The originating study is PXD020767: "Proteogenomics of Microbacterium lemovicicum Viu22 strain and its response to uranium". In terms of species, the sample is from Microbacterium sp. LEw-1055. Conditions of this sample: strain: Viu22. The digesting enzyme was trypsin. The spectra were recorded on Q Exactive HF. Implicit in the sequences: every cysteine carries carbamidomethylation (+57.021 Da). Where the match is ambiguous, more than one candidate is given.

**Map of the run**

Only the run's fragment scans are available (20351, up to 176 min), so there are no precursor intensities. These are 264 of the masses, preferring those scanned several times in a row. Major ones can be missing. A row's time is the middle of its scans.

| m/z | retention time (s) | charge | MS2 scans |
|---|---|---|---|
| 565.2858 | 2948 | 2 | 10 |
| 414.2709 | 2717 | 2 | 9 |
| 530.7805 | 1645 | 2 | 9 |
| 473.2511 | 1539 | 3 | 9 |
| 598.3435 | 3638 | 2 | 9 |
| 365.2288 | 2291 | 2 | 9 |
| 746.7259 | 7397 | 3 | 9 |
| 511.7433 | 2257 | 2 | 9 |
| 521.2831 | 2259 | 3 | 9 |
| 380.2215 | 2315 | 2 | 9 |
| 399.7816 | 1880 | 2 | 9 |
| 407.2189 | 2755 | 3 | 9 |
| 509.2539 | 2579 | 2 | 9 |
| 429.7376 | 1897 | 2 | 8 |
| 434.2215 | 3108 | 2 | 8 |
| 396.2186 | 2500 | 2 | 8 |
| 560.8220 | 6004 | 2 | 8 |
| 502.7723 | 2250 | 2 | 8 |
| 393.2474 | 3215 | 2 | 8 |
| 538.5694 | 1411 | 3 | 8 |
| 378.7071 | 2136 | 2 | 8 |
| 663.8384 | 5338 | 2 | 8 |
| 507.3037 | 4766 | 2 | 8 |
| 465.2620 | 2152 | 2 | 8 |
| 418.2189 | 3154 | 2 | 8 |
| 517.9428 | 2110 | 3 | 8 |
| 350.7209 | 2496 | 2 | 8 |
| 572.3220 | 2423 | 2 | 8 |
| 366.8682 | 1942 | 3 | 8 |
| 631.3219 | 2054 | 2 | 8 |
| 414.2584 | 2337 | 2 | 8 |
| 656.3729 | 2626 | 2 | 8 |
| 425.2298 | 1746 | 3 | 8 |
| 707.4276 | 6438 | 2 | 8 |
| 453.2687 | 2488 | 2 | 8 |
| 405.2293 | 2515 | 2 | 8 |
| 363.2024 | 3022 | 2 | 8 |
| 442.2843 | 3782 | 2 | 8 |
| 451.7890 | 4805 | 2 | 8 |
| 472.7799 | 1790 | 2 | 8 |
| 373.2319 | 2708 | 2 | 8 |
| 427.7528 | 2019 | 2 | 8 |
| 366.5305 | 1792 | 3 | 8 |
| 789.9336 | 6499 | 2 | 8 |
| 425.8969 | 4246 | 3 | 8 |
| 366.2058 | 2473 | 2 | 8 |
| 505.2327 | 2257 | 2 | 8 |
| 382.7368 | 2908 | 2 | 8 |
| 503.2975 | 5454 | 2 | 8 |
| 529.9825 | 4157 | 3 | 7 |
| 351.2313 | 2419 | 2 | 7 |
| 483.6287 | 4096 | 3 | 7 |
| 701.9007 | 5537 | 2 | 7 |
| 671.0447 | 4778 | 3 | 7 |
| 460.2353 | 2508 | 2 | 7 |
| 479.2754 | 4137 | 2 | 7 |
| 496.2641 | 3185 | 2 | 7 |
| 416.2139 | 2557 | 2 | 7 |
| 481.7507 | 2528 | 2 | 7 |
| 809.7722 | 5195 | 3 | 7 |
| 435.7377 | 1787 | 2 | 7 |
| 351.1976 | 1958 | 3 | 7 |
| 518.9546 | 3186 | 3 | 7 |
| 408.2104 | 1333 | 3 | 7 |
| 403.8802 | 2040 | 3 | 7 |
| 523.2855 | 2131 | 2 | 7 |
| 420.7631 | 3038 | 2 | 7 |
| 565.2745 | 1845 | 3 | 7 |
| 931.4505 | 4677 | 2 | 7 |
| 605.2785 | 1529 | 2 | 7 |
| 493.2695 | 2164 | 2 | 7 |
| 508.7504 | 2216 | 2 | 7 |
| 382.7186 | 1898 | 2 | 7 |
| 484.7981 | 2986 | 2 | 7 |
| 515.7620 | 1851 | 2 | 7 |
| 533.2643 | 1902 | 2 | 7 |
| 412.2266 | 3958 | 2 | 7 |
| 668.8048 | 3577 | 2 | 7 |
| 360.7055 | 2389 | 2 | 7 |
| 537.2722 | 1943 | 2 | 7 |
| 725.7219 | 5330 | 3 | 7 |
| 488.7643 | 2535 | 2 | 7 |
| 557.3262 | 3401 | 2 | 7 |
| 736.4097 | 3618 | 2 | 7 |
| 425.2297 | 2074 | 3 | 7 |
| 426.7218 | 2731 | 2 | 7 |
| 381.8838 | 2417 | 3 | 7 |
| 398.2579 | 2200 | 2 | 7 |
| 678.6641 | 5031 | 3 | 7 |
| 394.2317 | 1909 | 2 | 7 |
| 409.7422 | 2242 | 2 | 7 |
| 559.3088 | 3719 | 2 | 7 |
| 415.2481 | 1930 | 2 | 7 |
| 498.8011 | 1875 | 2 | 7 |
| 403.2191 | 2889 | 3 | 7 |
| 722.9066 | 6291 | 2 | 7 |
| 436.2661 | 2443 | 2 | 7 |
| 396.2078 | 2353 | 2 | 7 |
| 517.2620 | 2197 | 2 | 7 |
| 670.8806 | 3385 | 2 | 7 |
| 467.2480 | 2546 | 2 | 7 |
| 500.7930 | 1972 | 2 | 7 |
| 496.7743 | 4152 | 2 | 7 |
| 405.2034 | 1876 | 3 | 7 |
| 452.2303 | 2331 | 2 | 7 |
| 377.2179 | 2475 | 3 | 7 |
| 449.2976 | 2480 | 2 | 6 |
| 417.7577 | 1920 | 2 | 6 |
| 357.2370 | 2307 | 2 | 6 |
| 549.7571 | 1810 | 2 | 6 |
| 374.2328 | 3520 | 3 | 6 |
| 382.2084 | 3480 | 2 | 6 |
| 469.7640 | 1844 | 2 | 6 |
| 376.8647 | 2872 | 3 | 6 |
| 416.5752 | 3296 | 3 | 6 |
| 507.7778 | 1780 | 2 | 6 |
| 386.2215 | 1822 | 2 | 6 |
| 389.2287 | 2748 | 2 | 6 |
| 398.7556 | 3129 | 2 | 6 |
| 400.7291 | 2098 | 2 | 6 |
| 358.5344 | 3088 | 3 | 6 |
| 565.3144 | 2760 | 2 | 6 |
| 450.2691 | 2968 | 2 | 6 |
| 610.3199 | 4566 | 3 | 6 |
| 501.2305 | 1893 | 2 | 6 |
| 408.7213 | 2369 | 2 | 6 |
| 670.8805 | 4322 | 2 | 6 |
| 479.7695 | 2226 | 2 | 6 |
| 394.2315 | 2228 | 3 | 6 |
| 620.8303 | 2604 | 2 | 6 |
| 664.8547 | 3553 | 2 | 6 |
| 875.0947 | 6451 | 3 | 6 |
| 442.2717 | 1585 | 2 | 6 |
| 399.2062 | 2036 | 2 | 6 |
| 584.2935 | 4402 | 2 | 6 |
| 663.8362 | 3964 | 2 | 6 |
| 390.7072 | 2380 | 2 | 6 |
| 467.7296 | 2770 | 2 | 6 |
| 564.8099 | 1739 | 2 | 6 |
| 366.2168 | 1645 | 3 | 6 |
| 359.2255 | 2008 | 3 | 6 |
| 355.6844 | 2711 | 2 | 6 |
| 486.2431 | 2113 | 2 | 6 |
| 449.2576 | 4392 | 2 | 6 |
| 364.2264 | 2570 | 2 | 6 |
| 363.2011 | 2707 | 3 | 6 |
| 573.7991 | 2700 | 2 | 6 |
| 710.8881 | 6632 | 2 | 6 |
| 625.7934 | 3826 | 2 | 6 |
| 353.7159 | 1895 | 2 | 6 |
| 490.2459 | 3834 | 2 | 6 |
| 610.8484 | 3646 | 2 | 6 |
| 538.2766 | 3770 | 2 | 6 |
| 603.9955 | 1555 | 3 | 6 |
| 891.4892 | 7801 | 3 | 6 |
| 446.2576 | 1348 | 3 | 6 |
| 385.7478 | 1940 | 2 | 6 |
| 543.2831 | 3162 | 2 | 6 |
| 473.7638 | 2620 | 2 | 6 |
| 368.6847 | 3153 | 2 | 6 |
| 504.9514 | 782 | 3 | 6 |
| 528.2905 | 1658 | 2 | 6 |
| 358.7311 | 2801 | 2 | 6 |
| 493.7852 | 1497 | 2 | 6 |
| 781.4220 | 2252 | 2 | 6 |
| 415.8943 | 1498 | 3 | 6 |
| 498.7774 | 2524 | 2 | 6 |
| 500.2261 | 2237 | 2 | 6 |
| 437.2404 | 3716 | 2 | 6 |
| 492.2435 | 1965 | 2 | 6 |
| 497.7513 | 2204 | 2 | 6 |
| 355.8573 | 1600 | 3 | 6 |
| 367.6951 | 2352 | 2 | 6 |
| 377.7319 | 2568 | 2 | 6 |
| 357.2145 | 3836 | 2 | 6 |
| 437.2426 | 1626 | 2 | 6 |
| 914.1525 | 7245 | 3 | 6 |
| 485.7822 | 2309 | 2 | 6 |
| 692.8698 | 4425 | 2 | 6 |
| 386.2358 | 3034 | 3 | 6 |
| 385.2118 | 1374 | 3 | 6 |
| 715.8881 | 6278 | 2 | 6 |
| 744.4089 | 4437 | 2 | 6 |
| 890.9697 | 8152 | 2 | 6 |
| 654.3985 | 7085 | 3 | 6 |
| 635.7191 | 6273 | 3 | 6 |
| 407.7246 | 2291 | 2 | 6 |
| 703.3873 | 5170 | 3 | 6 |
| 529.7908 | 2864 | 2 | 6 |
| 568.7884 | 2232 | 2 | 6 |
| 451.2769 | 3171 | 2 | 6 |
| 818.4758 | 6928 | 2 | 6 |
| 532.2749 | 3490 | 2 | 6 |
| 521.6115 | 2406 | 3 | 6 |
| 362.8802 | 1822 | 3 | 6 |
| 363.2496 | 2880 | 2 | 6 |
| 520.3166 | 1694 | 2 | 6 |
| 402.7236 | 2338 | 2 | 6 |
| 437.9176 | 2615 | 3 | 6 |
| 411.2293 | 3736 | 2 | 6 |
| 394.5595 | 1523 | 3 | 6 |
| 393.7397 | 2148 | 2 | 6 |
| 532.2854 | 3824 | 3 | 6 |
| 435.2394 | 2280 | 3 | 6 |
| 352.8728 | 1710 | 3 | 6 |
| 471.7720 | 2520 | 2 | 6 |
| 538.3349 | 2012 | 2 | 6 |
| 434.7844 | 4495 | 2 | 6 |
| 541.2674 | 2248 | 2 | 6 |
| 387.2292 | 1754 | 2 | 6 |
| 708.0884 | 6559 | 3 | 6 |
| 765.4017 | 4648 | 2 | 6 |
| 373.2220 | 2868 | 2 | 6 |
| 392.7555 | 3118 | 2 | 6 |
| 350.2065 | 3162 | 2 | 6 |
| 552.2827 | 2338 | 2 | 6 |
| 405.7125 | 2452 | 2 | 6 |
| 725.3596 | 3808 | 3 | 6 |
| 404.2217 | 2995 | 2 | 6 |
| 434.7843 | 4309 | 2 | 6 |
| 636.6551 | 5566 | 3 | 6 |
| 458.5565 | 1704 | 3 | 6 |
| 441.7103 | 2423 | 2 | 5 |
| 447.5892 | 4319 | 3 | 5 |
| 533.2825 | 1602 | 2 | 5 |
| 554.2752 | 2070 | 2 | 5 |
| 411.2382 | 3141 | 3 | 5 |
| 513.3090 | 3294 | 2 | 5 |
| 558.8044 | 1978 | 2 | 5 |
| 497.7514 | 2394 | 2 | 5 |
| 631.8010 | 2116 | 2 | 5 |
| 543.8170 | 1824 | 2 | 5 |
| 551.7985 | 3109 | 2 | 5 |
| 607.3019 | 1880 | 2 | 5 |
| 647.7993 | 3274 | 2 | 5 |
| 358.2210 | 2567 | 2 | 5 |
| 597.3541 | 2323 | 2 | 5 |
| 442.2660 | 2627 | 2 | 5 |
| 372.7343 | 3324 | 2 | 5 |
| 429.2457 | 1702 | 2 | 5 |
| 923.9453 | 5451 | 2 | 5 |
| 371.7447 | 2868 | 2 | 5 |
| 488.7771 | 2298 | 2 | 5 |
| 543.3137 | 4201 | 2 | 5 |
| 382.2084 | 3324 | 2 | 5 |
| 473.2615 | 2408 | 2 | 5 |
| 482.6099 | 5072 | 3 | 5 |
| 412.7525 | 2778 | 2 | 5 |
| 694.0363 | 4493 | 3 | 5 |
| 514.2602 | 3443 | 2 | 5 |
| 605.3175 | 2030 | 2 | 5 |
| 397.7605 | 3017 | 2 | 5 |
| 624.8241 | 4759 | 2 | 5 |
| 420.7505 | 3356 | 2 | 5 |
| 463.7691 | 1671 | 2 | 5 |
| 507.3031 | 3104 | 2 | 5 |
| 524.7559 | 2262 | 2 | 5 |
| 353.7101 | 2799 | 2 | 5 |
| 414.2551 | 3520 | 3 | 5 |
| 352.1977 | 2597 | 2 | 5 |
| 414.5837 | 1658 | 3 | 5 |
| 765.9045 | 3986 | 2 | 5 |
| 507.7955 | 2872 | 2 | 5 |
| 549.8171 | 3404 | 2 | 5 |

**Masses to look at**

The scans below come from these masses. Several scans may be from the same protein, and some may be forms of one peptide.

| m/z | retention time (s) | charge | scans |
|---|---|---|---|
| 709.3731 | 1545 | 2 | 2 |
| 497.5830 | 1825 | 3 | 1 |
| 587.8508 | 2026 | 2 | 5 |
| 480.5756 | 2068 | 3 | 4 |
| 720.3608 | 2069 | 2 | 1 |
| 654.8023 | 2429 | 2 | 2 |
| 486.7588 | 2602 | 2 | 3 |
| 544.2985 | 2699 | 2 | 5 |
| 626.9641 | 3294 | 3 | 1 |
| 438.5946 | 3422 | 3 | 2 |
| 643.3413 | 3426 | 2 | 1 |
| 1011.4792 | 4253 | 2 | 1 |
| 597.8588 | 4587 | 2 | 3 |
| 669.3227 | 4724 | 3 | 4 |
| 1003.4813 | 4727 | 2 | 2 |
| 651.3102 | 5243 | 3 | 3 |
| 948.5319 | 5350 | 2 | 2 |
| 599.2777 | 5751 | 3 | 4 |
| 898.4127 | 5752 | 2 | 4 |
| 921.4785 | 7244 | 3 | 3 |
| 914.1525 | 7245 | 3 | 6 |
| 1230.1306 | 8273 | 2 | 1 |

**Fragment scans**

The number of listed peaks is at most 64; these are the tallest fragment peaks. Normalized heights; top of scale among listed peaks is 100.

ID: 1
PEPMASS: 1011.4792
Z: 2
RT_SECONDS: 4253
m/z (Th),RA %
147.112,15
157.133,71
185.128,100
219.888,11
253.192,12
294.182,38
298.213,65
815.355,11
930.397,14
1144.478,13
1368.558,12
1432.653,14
Fragment assignments: 147.112: y1, 294.182: y2, 815.355: y7, 930.397: y8, 1144.478: y10, 1368.558: y12, 185.128: b2, 298.213: b3, 157.133: a2
Top candidate: AILLDGASHDVDSSEM(+15.99)AFK 0.90
From: Elongation factor G (fusA, A0A4Y3QGD4, Microbacterium testaceum)

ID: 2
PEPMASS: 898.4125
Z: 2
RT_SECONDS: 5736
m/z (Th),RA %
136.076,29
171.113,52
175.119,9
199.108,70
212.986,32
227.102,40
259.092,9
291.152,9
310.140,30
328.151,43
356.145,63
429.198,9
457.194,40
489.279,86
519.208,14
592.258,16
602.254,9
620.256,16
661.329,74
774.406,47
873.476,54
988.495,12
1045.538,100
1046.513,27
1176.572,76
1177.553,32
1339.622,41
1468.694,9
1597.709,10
Fragment assignments: 175.119: y1, 489.279: y4, 661.329: y6, 774.406: y7, 873.476: y8, 988.495: y9, 1045.538: y10, 1176.572: y11, 1339.622: y12, 1468.694: y13, 1597.709: y14, 199.108: b2, 328.151: b3, 457.194: b4, 620.256: b5, 310.140: b3-H2O, 602.254: b5-H2O, 171.113: a2, 429.198: a4, 592.258: a5, 227.102: PE internal, 259.092: EE internal, 356.145: PEE internal, 519.208: PEEY internal, 136.076: immonium Y
Top candidate: TPEEYMGDVIGDLNSR 0.99
From: Elongation factor G (fusA, A0A4Y3QGD4, Microbacterium testaceum)

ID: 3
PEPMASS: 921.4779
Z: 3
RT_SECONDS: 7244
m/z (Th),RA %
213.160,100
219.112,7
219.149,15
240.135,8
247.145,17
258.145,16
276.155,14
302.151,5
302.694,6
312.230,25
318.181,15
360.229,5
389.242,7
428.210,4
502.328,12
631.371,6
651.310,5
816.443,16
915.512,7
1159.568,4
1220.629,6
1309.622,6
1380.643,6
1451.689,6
Fragment assignments: 276.155: y2, 389.242: y3, 502.328: y4, 816.443: y8, 915.512: y9, 1309.622: y13, 1380.643: y14, 1451.689: y15, 213.160: b2, 312.230: b3, 631.371: b6, 258.145: y2-H2O, 219.112: FA internal, 219.149: VF-CO internal, 240.135: PAA internal, 247.145: VF internal, 318.181: VFA internal, 360.229: IVF internal
Top candidate: VIVFATGPAAEAAIAAGADEVGGAELIEK with a sodium ion in place of a proton (+21.982 Da); the site is not settled 0.40

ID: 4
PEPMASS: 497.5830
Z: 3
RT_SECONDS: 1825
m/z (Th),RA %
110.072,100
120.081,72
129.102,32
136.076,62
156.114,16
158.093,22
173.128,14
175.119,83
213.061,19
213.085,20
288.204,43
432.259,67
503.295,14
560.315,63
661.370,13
Fragment assignments: 175.119: y1, 288.204: y2, 432.259: y4, 503.295: y5, 560.315: y6, 661.370: y7, 158.093: y1-NH3, 110.072: immonium H, 136.076: immonium Y
Top candidate: YSHTNLNTGAGSIR 0.90

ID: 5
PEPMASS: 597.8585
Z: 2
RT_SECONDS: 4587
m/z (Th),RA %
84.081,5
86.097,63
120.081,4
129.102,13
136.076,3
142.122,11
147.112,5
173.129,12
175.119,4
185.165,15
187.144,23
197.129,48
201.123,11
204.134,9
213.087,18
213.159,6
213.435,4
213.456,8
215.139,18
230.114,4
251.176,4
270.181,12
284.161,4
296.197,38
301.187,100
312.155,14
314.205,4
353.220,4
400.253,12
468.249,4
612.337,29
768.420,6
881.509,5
Fragment assignments: 147.112: y1, 204.134: y2, 301.187: y3, 400.253: y4, 612.337: y6, 768.420: y8, 881.509: y9, 215.139: b2, 314.205: b3, 129.102: y1-H2O, 284.161: y3-NH3, 197.129: b2-H2O, 296.197: b3-H2O, 187.144: a2, 173.129: TV-CO internal, 185.165: VI-CO internal, 201.123: TV internal, 213.087: PD internal, 213.159: VI internal, 270.181: VIG internal, 312.155: VPD internal, 84.081: immonium K-NH3, 86.097: immonium L/I
Top candidate: ITVIGVPDVPGK 0.99
From: Aspartokinase (RSA3_12720, A0A147F5G4, Microbacterium testaceum)

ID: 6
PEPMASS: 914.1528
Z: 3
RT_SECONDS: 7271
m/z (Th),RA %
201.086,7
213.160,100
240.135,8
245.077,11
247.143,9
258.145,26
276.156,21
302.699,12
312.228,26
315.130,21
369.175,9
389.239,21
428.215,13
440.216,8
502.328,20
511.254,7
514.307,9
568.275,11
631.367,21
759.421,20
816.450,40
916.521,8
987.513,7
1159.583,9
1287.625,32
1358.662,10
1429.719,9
Fragment assignments: 276.156: y2, 389.239: y3, 502.328: y4, 631.367: y5, 759.421: y7, 816.450: y8, 1159.583: y11, 1287.625: y13, 1358.662: y14, 1429.719: y15, 213.160: b2, 312.228: b3, 258.145: y2-H2O, 201.086: AE internal, 240.135: PAA internal, 245.077: DE internal, 247.143: VF internal, 315.130: AGAD internal, 369.175: PAAE internal, 440.216: PAAEA internal, 511.254: PAAEAA internal
Top candidate: VIVFATGPAAEAAIAAGADEVGGAELIEK 0.90

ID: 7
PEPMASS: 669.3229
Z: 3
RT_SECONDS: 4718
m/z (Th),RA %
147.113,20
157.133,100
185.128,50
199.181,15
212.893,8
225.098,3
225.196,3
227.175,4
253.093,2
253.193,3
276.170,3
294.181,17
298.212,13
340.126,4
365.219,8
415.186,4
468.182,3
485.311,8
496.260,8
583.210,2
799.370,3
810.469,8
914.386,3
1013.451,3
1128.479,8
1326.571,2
Compared with scan 1, this peptide measures about 16.00 Da lighter. Recurring here: scan 1's b2, b3, y1 and y2. Shifted by that mass: that scan's y7 to 799.370, y8 to 914.386, y10 to 1128.479.
Fragment assignments: 147.113: y1, 294.181: y2, 365.219: y3, 496.260: y4, 799.370: y7, 914.386: y8, 1013.451: y9, 1128.479: y10, 185.128: b2, 298.212: b3, 276.170: y2-H2O, 157.133: a2, 199.181: IL-CO internal, 225.098: SH internal, 227.175: IL internal, 253.093: HD internal, 340.126: SHD internal
Top candidate: AILLDGASHDVDSSEMAFK 0.99
From: Elongation factor G (fusA, A0A4Y3QGD4, Microbacterium testaceum)

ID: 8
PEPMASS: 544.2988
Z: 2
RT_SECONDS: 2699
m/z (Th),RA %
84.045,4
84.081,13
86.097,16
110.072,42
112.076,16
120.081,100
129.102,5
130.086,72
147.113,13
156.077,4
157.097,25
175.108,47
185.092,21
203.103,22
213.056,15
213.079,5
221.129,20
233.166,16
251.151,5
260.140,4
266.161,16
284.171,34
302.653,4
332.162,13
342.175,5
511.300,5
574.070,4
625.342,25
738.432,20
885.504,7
Fragment assignments: 147.113: y1, 284.171: y2, 511.300: y4, 625.342: y5, 738.432: y6, 885.504: y7, 203.103: b2, 129.102: y1-H2O, 130.086: y1-NH3, 266.161: y2-H2O, 185.092: b2-H2O, 332.162: b3-H2O, 175.108: a2, 251.151: LH internal, 342.175: LNN internal, 84.081: immonium K-NH3, 86.097: immonium L/I, 110.072: immonium H, 120.081: immonium F
Top candidate: TTFLNNLHK 0.99
From: Small ribosomal subunit protein bS1 (rpsA, A0A147FBD4, Microbacterium testaceum)

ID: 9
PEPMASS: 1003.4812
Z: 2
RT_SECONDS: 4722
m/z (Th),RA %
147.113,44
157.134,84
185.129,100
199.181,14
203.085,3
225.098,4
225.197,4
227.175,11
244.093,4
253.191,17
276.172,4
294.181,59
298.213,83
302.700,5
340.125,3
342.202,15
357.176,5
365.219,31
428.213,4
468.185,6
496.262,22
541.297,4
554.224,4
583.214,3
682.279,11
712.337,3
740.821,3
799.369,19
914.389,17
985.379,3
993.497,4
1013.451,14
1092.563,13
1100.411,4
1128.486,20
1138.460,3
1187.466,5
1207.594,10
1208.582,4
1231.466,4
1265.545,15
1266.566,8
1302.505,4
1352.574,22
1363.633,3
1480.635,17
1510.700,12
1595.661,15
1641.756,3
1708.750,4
The same neutral mass as scan 7, in a different charge state and at about the same time. Recurring here: scan 7's y1, y2, y3, y4, y7, y8, y9 and y10.
Fragment assignments: 147.113: y1, 294.181: y2, 365.219: y3, 496.262: y4, 712.337: y6, 799.369: y7, 914.389: y8, 1013.451: y9, 1128.486: y10, 1265.545: y11, 1352.574: y12, 1480.635: y14, 740.821: y14²⁺, 1595.661: y15, 1708.750: y16, 185.129: b2, 298.213: b3, 993.497: b10, 1092.563: b11, 1207.594: b12, 1510.700: b15, 1641.756: b16, 276.172: y2-H2O, 1363.633: b14-H2O, 157.134: a2, 199.181: IL-CO internal, 203.085: MA internal, 225.098: SH internal, 227.175: IL internal, 244.093: DGA internal, 340.125: SHD internal, 342.202: LLD internal, 357.176: LDGA internal
Top candidate: AILLDGASHDVDSSEMAFK 0.99
From: Elongation factor G (fusA, A0A4Y3QGD4, Microbacterium testaceum)

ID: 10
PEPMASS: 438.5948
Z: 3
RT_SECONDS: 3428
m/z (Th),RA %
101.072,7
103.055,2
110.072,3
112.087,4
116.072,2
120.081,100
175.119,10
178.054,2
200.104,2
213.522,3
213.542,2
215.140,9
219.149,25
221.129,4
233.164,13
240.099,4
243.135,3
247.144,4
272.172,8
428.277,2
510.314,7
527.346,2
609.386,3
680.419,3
Fragment assignments: 175.119: y1, 272.172: y2, 428.277: y3, 527.346: y4, 247.144: b2, 510.314: y4-NH3, 609.386: y5-NH3, 680.419: y6-NH3, 219.149: a2, 200.104: QA internal, 215.140: LE-CO internal, 243.135: LE internal, 101.072: immonium Q, 112.087: immonium R-NH3, 120.081: immonium F
Top candidate: VFLEQAVVRPR 0.99

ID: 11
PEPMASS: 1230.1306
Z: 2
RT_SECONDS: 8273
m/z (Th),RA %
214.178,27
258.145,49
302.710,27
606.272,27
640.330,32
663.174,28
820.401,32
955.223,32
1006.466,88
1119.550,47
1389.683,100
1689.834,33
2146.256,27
Fragment assignments: 606.272: y5, 820.401: y7, 1006.466: y9, 1119.550: y10, 1389.683: y13, 258.145: y2-NH3, 640.330: b7-H2O
Top candidate: SEVGTLALDLAGNVIGETLTDDQK 0.60

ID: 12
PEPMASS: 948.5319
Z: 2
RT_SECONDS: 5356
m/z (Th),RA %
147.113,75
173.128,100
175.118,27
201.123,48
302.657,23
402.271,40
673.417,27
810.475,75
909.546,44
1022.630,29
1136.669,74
Fragment assignments: 147.113: y1, 402.271: y4, 673.417: y7, 810.475: y8, 909.546: y9, 1022.630: y10, 1136.669: y11, 201.123: b2, 173.128: a2
Top candidate: SLGSSNTINIVHATVAALK 0.90

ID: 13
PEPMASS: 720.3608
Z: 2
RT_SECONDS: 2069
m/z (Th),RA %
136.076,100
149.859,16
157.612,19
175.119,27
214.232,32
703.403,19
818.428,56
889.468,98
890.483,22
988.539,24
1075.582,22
Fragment assignments: 175.119: y1, 703.403: y6, 818.428: y7, 889.468: y8, 988.539: y9, 1075.582: y10, 136.076: immonium Y
Top candidate: YGGSSVADAESIKR 0.90
From: Aspartokinase (RSA3_12720, A0A147F5G4, Microbacterium testaceum)

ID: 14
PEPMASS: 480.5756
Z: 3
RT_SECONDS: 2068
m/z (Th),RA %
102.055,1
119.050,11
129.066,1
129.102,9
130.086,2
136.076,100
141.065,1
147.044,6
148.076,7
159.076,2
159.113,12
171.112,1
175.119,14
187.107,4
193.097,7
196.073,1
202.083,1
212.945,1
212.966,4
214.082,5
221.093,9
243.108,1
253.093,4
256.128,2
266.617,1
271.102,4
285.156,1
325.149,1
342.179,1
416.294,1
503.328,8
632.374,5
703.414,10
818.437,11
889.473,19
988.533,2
Same neutral mass as scan 13, at another charge and at about the same time. Recurring here: that scan's y1, y6, y7, y8 and y9.
Fragment assignments: 175.119: y1, 416.294: y3, 503.328: y4, 632.374: y5, 703.414: y6, 818.437: y7, 889.473: y8, 988.533: y9, 221.093: b2, 193.097: a2, 159.113: SV-CO internal, 171.112: VA internal, 187.107: SV internal, 202.083: GGS internal, 102.055: immonium E, 136.076: immonium Y
Top candidate: YGGSSVADAESIKR 0.99
From: Aspartokinase (RSA3_12720, A0A147F5G4, Microbacterium testaceum)

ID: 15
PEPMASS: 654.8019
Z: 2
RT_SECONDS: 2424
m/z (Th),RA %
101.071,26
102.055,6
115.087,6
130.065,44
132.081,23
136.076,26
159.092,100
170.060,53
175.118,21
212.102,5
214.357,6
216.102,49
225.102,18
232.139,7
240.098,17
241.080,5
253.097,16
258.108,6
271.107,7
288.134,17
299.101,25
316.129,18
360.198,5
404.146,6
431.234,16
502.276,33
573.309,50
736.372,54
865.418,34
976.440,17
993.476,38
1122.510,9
Fragment assignments: 175.118: y1, 232.139: y2, 360.198: y3, 431.234: y4, 502.276: y5, 573.309: y6, 736.372: y7, 865.418: y8, 993.476: y9, 1122.510: y10, 316.129: b2, 976.440: y9-NH3, 288.134: a2, 240.098: EQ-H2O internal, 258.108: EQ internal, 101.071: immonium Q, 102.055: immonium E, 136.076: immonium Y, 159.092: immonium W
Top candidate: WEQEYAAAQGR 0.99
From: Small ribosomal subunit protein bS1 (rpsA, A0A147FBD4, Microbacterium testaceum)

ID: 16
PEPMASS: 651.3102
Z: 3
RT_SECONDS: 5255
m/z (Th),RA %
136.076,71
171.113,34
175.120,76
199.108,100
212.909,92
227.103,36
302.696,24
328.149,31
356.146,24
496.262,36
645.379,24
Fragment assignments: 175.120: y1, 645.379: y5, 199.108: b2, 328.149: b3, 171.113: a2, 227.103: PE internal, 356.146: PEE internal, 136.076: immonium Y
Top candidate: TPEEYMGDVIGDLNSRR 0.50
From: Elongation factor G (fusA, A0A4Y3QGD4, Microbacterium testaceum), if the peptide is right

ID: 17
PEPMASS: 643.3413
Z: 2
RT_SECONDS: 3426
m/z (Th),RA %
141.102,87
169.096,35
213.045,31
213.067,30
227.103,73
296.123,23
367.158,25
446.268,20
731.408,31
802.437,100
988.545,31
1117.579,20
Fragment assignments: 446.268: y4, 731.408: y7, 802.437: y8, 988.545: y10, 1117.579: y11, 169.096: b2, 367.158: b4-H2O, 141.102: a2, 227.103: PE internal
Top candidate: APESVAAVDTLGR 0.90

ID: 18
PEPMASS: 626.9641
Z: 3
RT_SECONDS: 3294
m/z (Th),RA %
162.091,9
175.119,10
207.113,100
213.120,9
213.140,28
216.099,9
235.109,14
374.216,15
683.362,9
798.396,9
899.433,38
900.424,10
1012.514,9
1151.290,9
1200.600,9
Fragment assignments: 175.119: y1, 374.216: y4, 683.362: y7, 798.396: y8, 899.433: y9, 1012.514: y10, 1200.600: y12, 235.109: b2, 207.113: a2, 216.099: SQ internal
Top candidate: SFTGSQAGMITDATHGAAR 0.90
From: Aspartokinase (RSA3_12720, A0A147F5G4, Microbacterium testaceum)

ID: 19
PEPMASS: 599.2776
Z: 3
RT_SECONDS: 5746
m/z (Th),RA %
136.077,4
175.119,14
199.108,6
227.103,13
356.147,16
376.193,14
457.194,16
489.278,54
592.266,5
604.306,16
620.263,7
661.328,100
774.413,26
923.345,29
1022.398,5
Same neutral mass as scan 2, at another charge and at about the same time. The peaks in common include that scan's b2, b4, b5, y1, y4, y6 and y7.
Fragment assignments: 175.119: y1, 376.193: y3, 489.278: y4, 604.306: y5, 661.328: y6, 774.413: y7, 199.108: b2, 457.194: b4, 620.263: b5, 923.345: b8, 592.266: a5, 227.103: PE internal, 356.147: PEE internal, 136.077: immonium Y
Top candidate: TPEEYMGDVIGDLNSR 0.99
From: Elongation factor G (fusA, A0A4Y3QGD4, Microbacterium testaceum)

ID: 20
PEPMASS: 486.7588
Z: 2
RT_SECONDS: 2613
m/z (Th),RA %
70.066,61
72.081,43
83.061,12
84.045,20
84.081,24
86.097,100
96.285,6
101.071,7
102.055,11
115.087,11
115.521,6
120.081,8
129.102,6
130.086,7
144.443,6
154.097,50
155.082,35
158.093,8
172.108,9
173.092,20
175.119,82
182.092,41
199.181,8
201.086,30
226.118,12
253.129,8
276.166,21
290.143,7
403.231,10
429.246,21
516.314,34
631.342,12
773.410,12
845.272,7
Fragment assignments: 175.119: y1, 290.143: y2, 403.231: y3, 516.314: y4, 631.342: y5, 773.410: y7, 158.093: y1-NH3, 182.092: b2-H2O, 253.129: b3-H2O, 101.071: a1, 172.108: a2, 84.045: immonium Q-NH3, 86.097: immonium L/I
Top candidate: QAAADLIDR 0.99

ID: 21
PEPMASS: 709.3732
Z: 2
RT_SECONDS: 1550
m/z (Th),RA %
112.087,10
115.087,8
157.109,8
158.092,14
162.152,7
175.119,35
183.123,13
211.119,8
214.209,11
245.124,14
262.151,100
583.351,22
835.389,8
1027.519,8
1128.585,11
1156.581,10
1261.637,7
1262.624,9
Fragment assignments: 175.119: y1, 262.151: y2, 835.389: y7, 1261.637: y11, 583.351: b5, 157.109: y1-H2O, 158.092: y1-NH3, 245.124: y2-NH3, 211.119: b2-NH3, 112.087: immonium R-NH3
Top candidate: RALLEQTQSESR 0.90
From: Small ribosomal subunit protein bS1 (rpsA, A0A147FBD4, Microbacterium testaceum)

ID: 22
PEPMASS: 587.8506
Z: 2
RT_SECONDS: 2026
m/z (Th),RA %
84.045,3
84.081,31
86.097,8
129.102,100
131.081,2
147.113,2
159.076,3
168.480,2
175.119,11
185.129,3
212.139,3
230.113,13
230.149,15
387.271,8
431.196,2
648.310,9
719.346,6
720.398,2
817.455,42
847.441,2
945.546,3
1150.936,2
Fragment assignments: 175.119: y1, 387.271: y3, 720.398: y6, 817.455: y7, 945.546: y8, 230.149: b2, 212.139: b2-H2O, 84.081: immonium K-NH3, 86.097: immonium L/I
Top candidate: TKKPFADVIR 0.99
Probable co-eluting peptide: SAAVKAPGFGDR/2 at m/z 588.31, with 159.076: b2, 230.113: b3, 648.310: y6, 719.346: y7, 847.441: y8

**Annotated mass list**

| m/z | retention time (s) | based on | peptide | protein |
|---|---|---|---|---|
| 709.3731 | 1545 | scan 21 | RALLEQTQSESR | rpsA |
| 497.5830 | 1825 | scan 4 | YSHTNLNTGAGSIR | - |
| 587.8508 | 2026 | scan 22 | TKKPFADVIR | - |
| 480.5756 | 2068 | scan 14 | YGGSSVADAESIKR | Aspartokinase (A0A147F5G4) |
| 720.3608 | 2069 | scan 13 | YGGSSVADAESIKR | Aspartokinase (A0A147F5G4) |
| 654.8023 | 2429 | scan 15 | WEQEYAAAQGR | rpsA |
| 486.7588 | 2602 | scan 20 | QAAADLIDR | - |
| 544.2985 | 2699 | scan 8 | TTFLNNLHK | rpsA |
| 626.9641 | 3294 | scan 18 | SFTGSQAGMITDATHGAAR | Aspartokinase (A0A147F5G4) |
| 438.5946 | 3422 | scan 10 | VFLEQAVVRPR | - |
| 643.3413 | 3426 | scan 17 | APESVAAVDTLGR | - |
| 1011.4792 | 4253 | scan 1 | AILLDGASHDVDSSEM(+15.99)AFK | fusA |
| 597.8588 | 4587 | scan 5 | ITVIGVPDVPGK | Aspartokinase (A0A147F5G4) |
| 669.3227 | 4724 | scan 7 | AILLDGASHDVDSSEMAFK | fusA |
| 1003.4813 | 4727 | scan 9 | AILLDGASHDVDSSEMAFK | fusA |
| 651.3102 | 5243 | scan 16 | TPEEYMGDVIGDLNSRR (only a guess) | fusA, if the peptide is right |
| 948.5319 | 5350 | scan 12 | SLGSSNTINIVHATVAALK | - |
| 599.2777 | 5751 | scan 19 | TPEEYMGDVIGDLNSR | fusA |
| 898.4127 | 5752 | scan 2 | TPEEYMGDVIGDLNSR | fusA |
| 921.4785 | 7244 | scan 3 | VIVFATGPAAEAAIAAGADEVGGAELIEK with a sodium ion in place of a proton (+21.982 Da) (unlocalised) (only a guess) | - |
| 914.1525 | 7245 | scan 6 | VIVFATGPAAEAAIAAGADEVGGAELIEK | - |
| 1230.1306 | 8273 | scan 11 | SEVGTLALDLAGNVIGETLTDDQK (uncertain) | - |

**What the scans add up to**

- Scans 1, 2, 7, 9 and 19: 2 peptides of Elongation factor G (fusA, A0A4Y3QGD4, Microbacterium testaceum). These scans cover residues 575-593 and 622-637 of its 704 residues. Scan 16 may belong here too.
- Scans 5, 13, 14 and 18: 3 peptides of Aspartokinase (RSA3_12720, A0A147F5G4, Microbacterium testaceum). These scans cover residues 8-21, 94-112 and 274-285 of its 428 residues.
- Scans 8, 15 and 21: 3 peptides of Small ribosomal subunit protein bS1 (rpsA, A0A147FBD4, Microbacterium testaceum). These scans cover residues 190-210 and 419-429 of its 484 residues.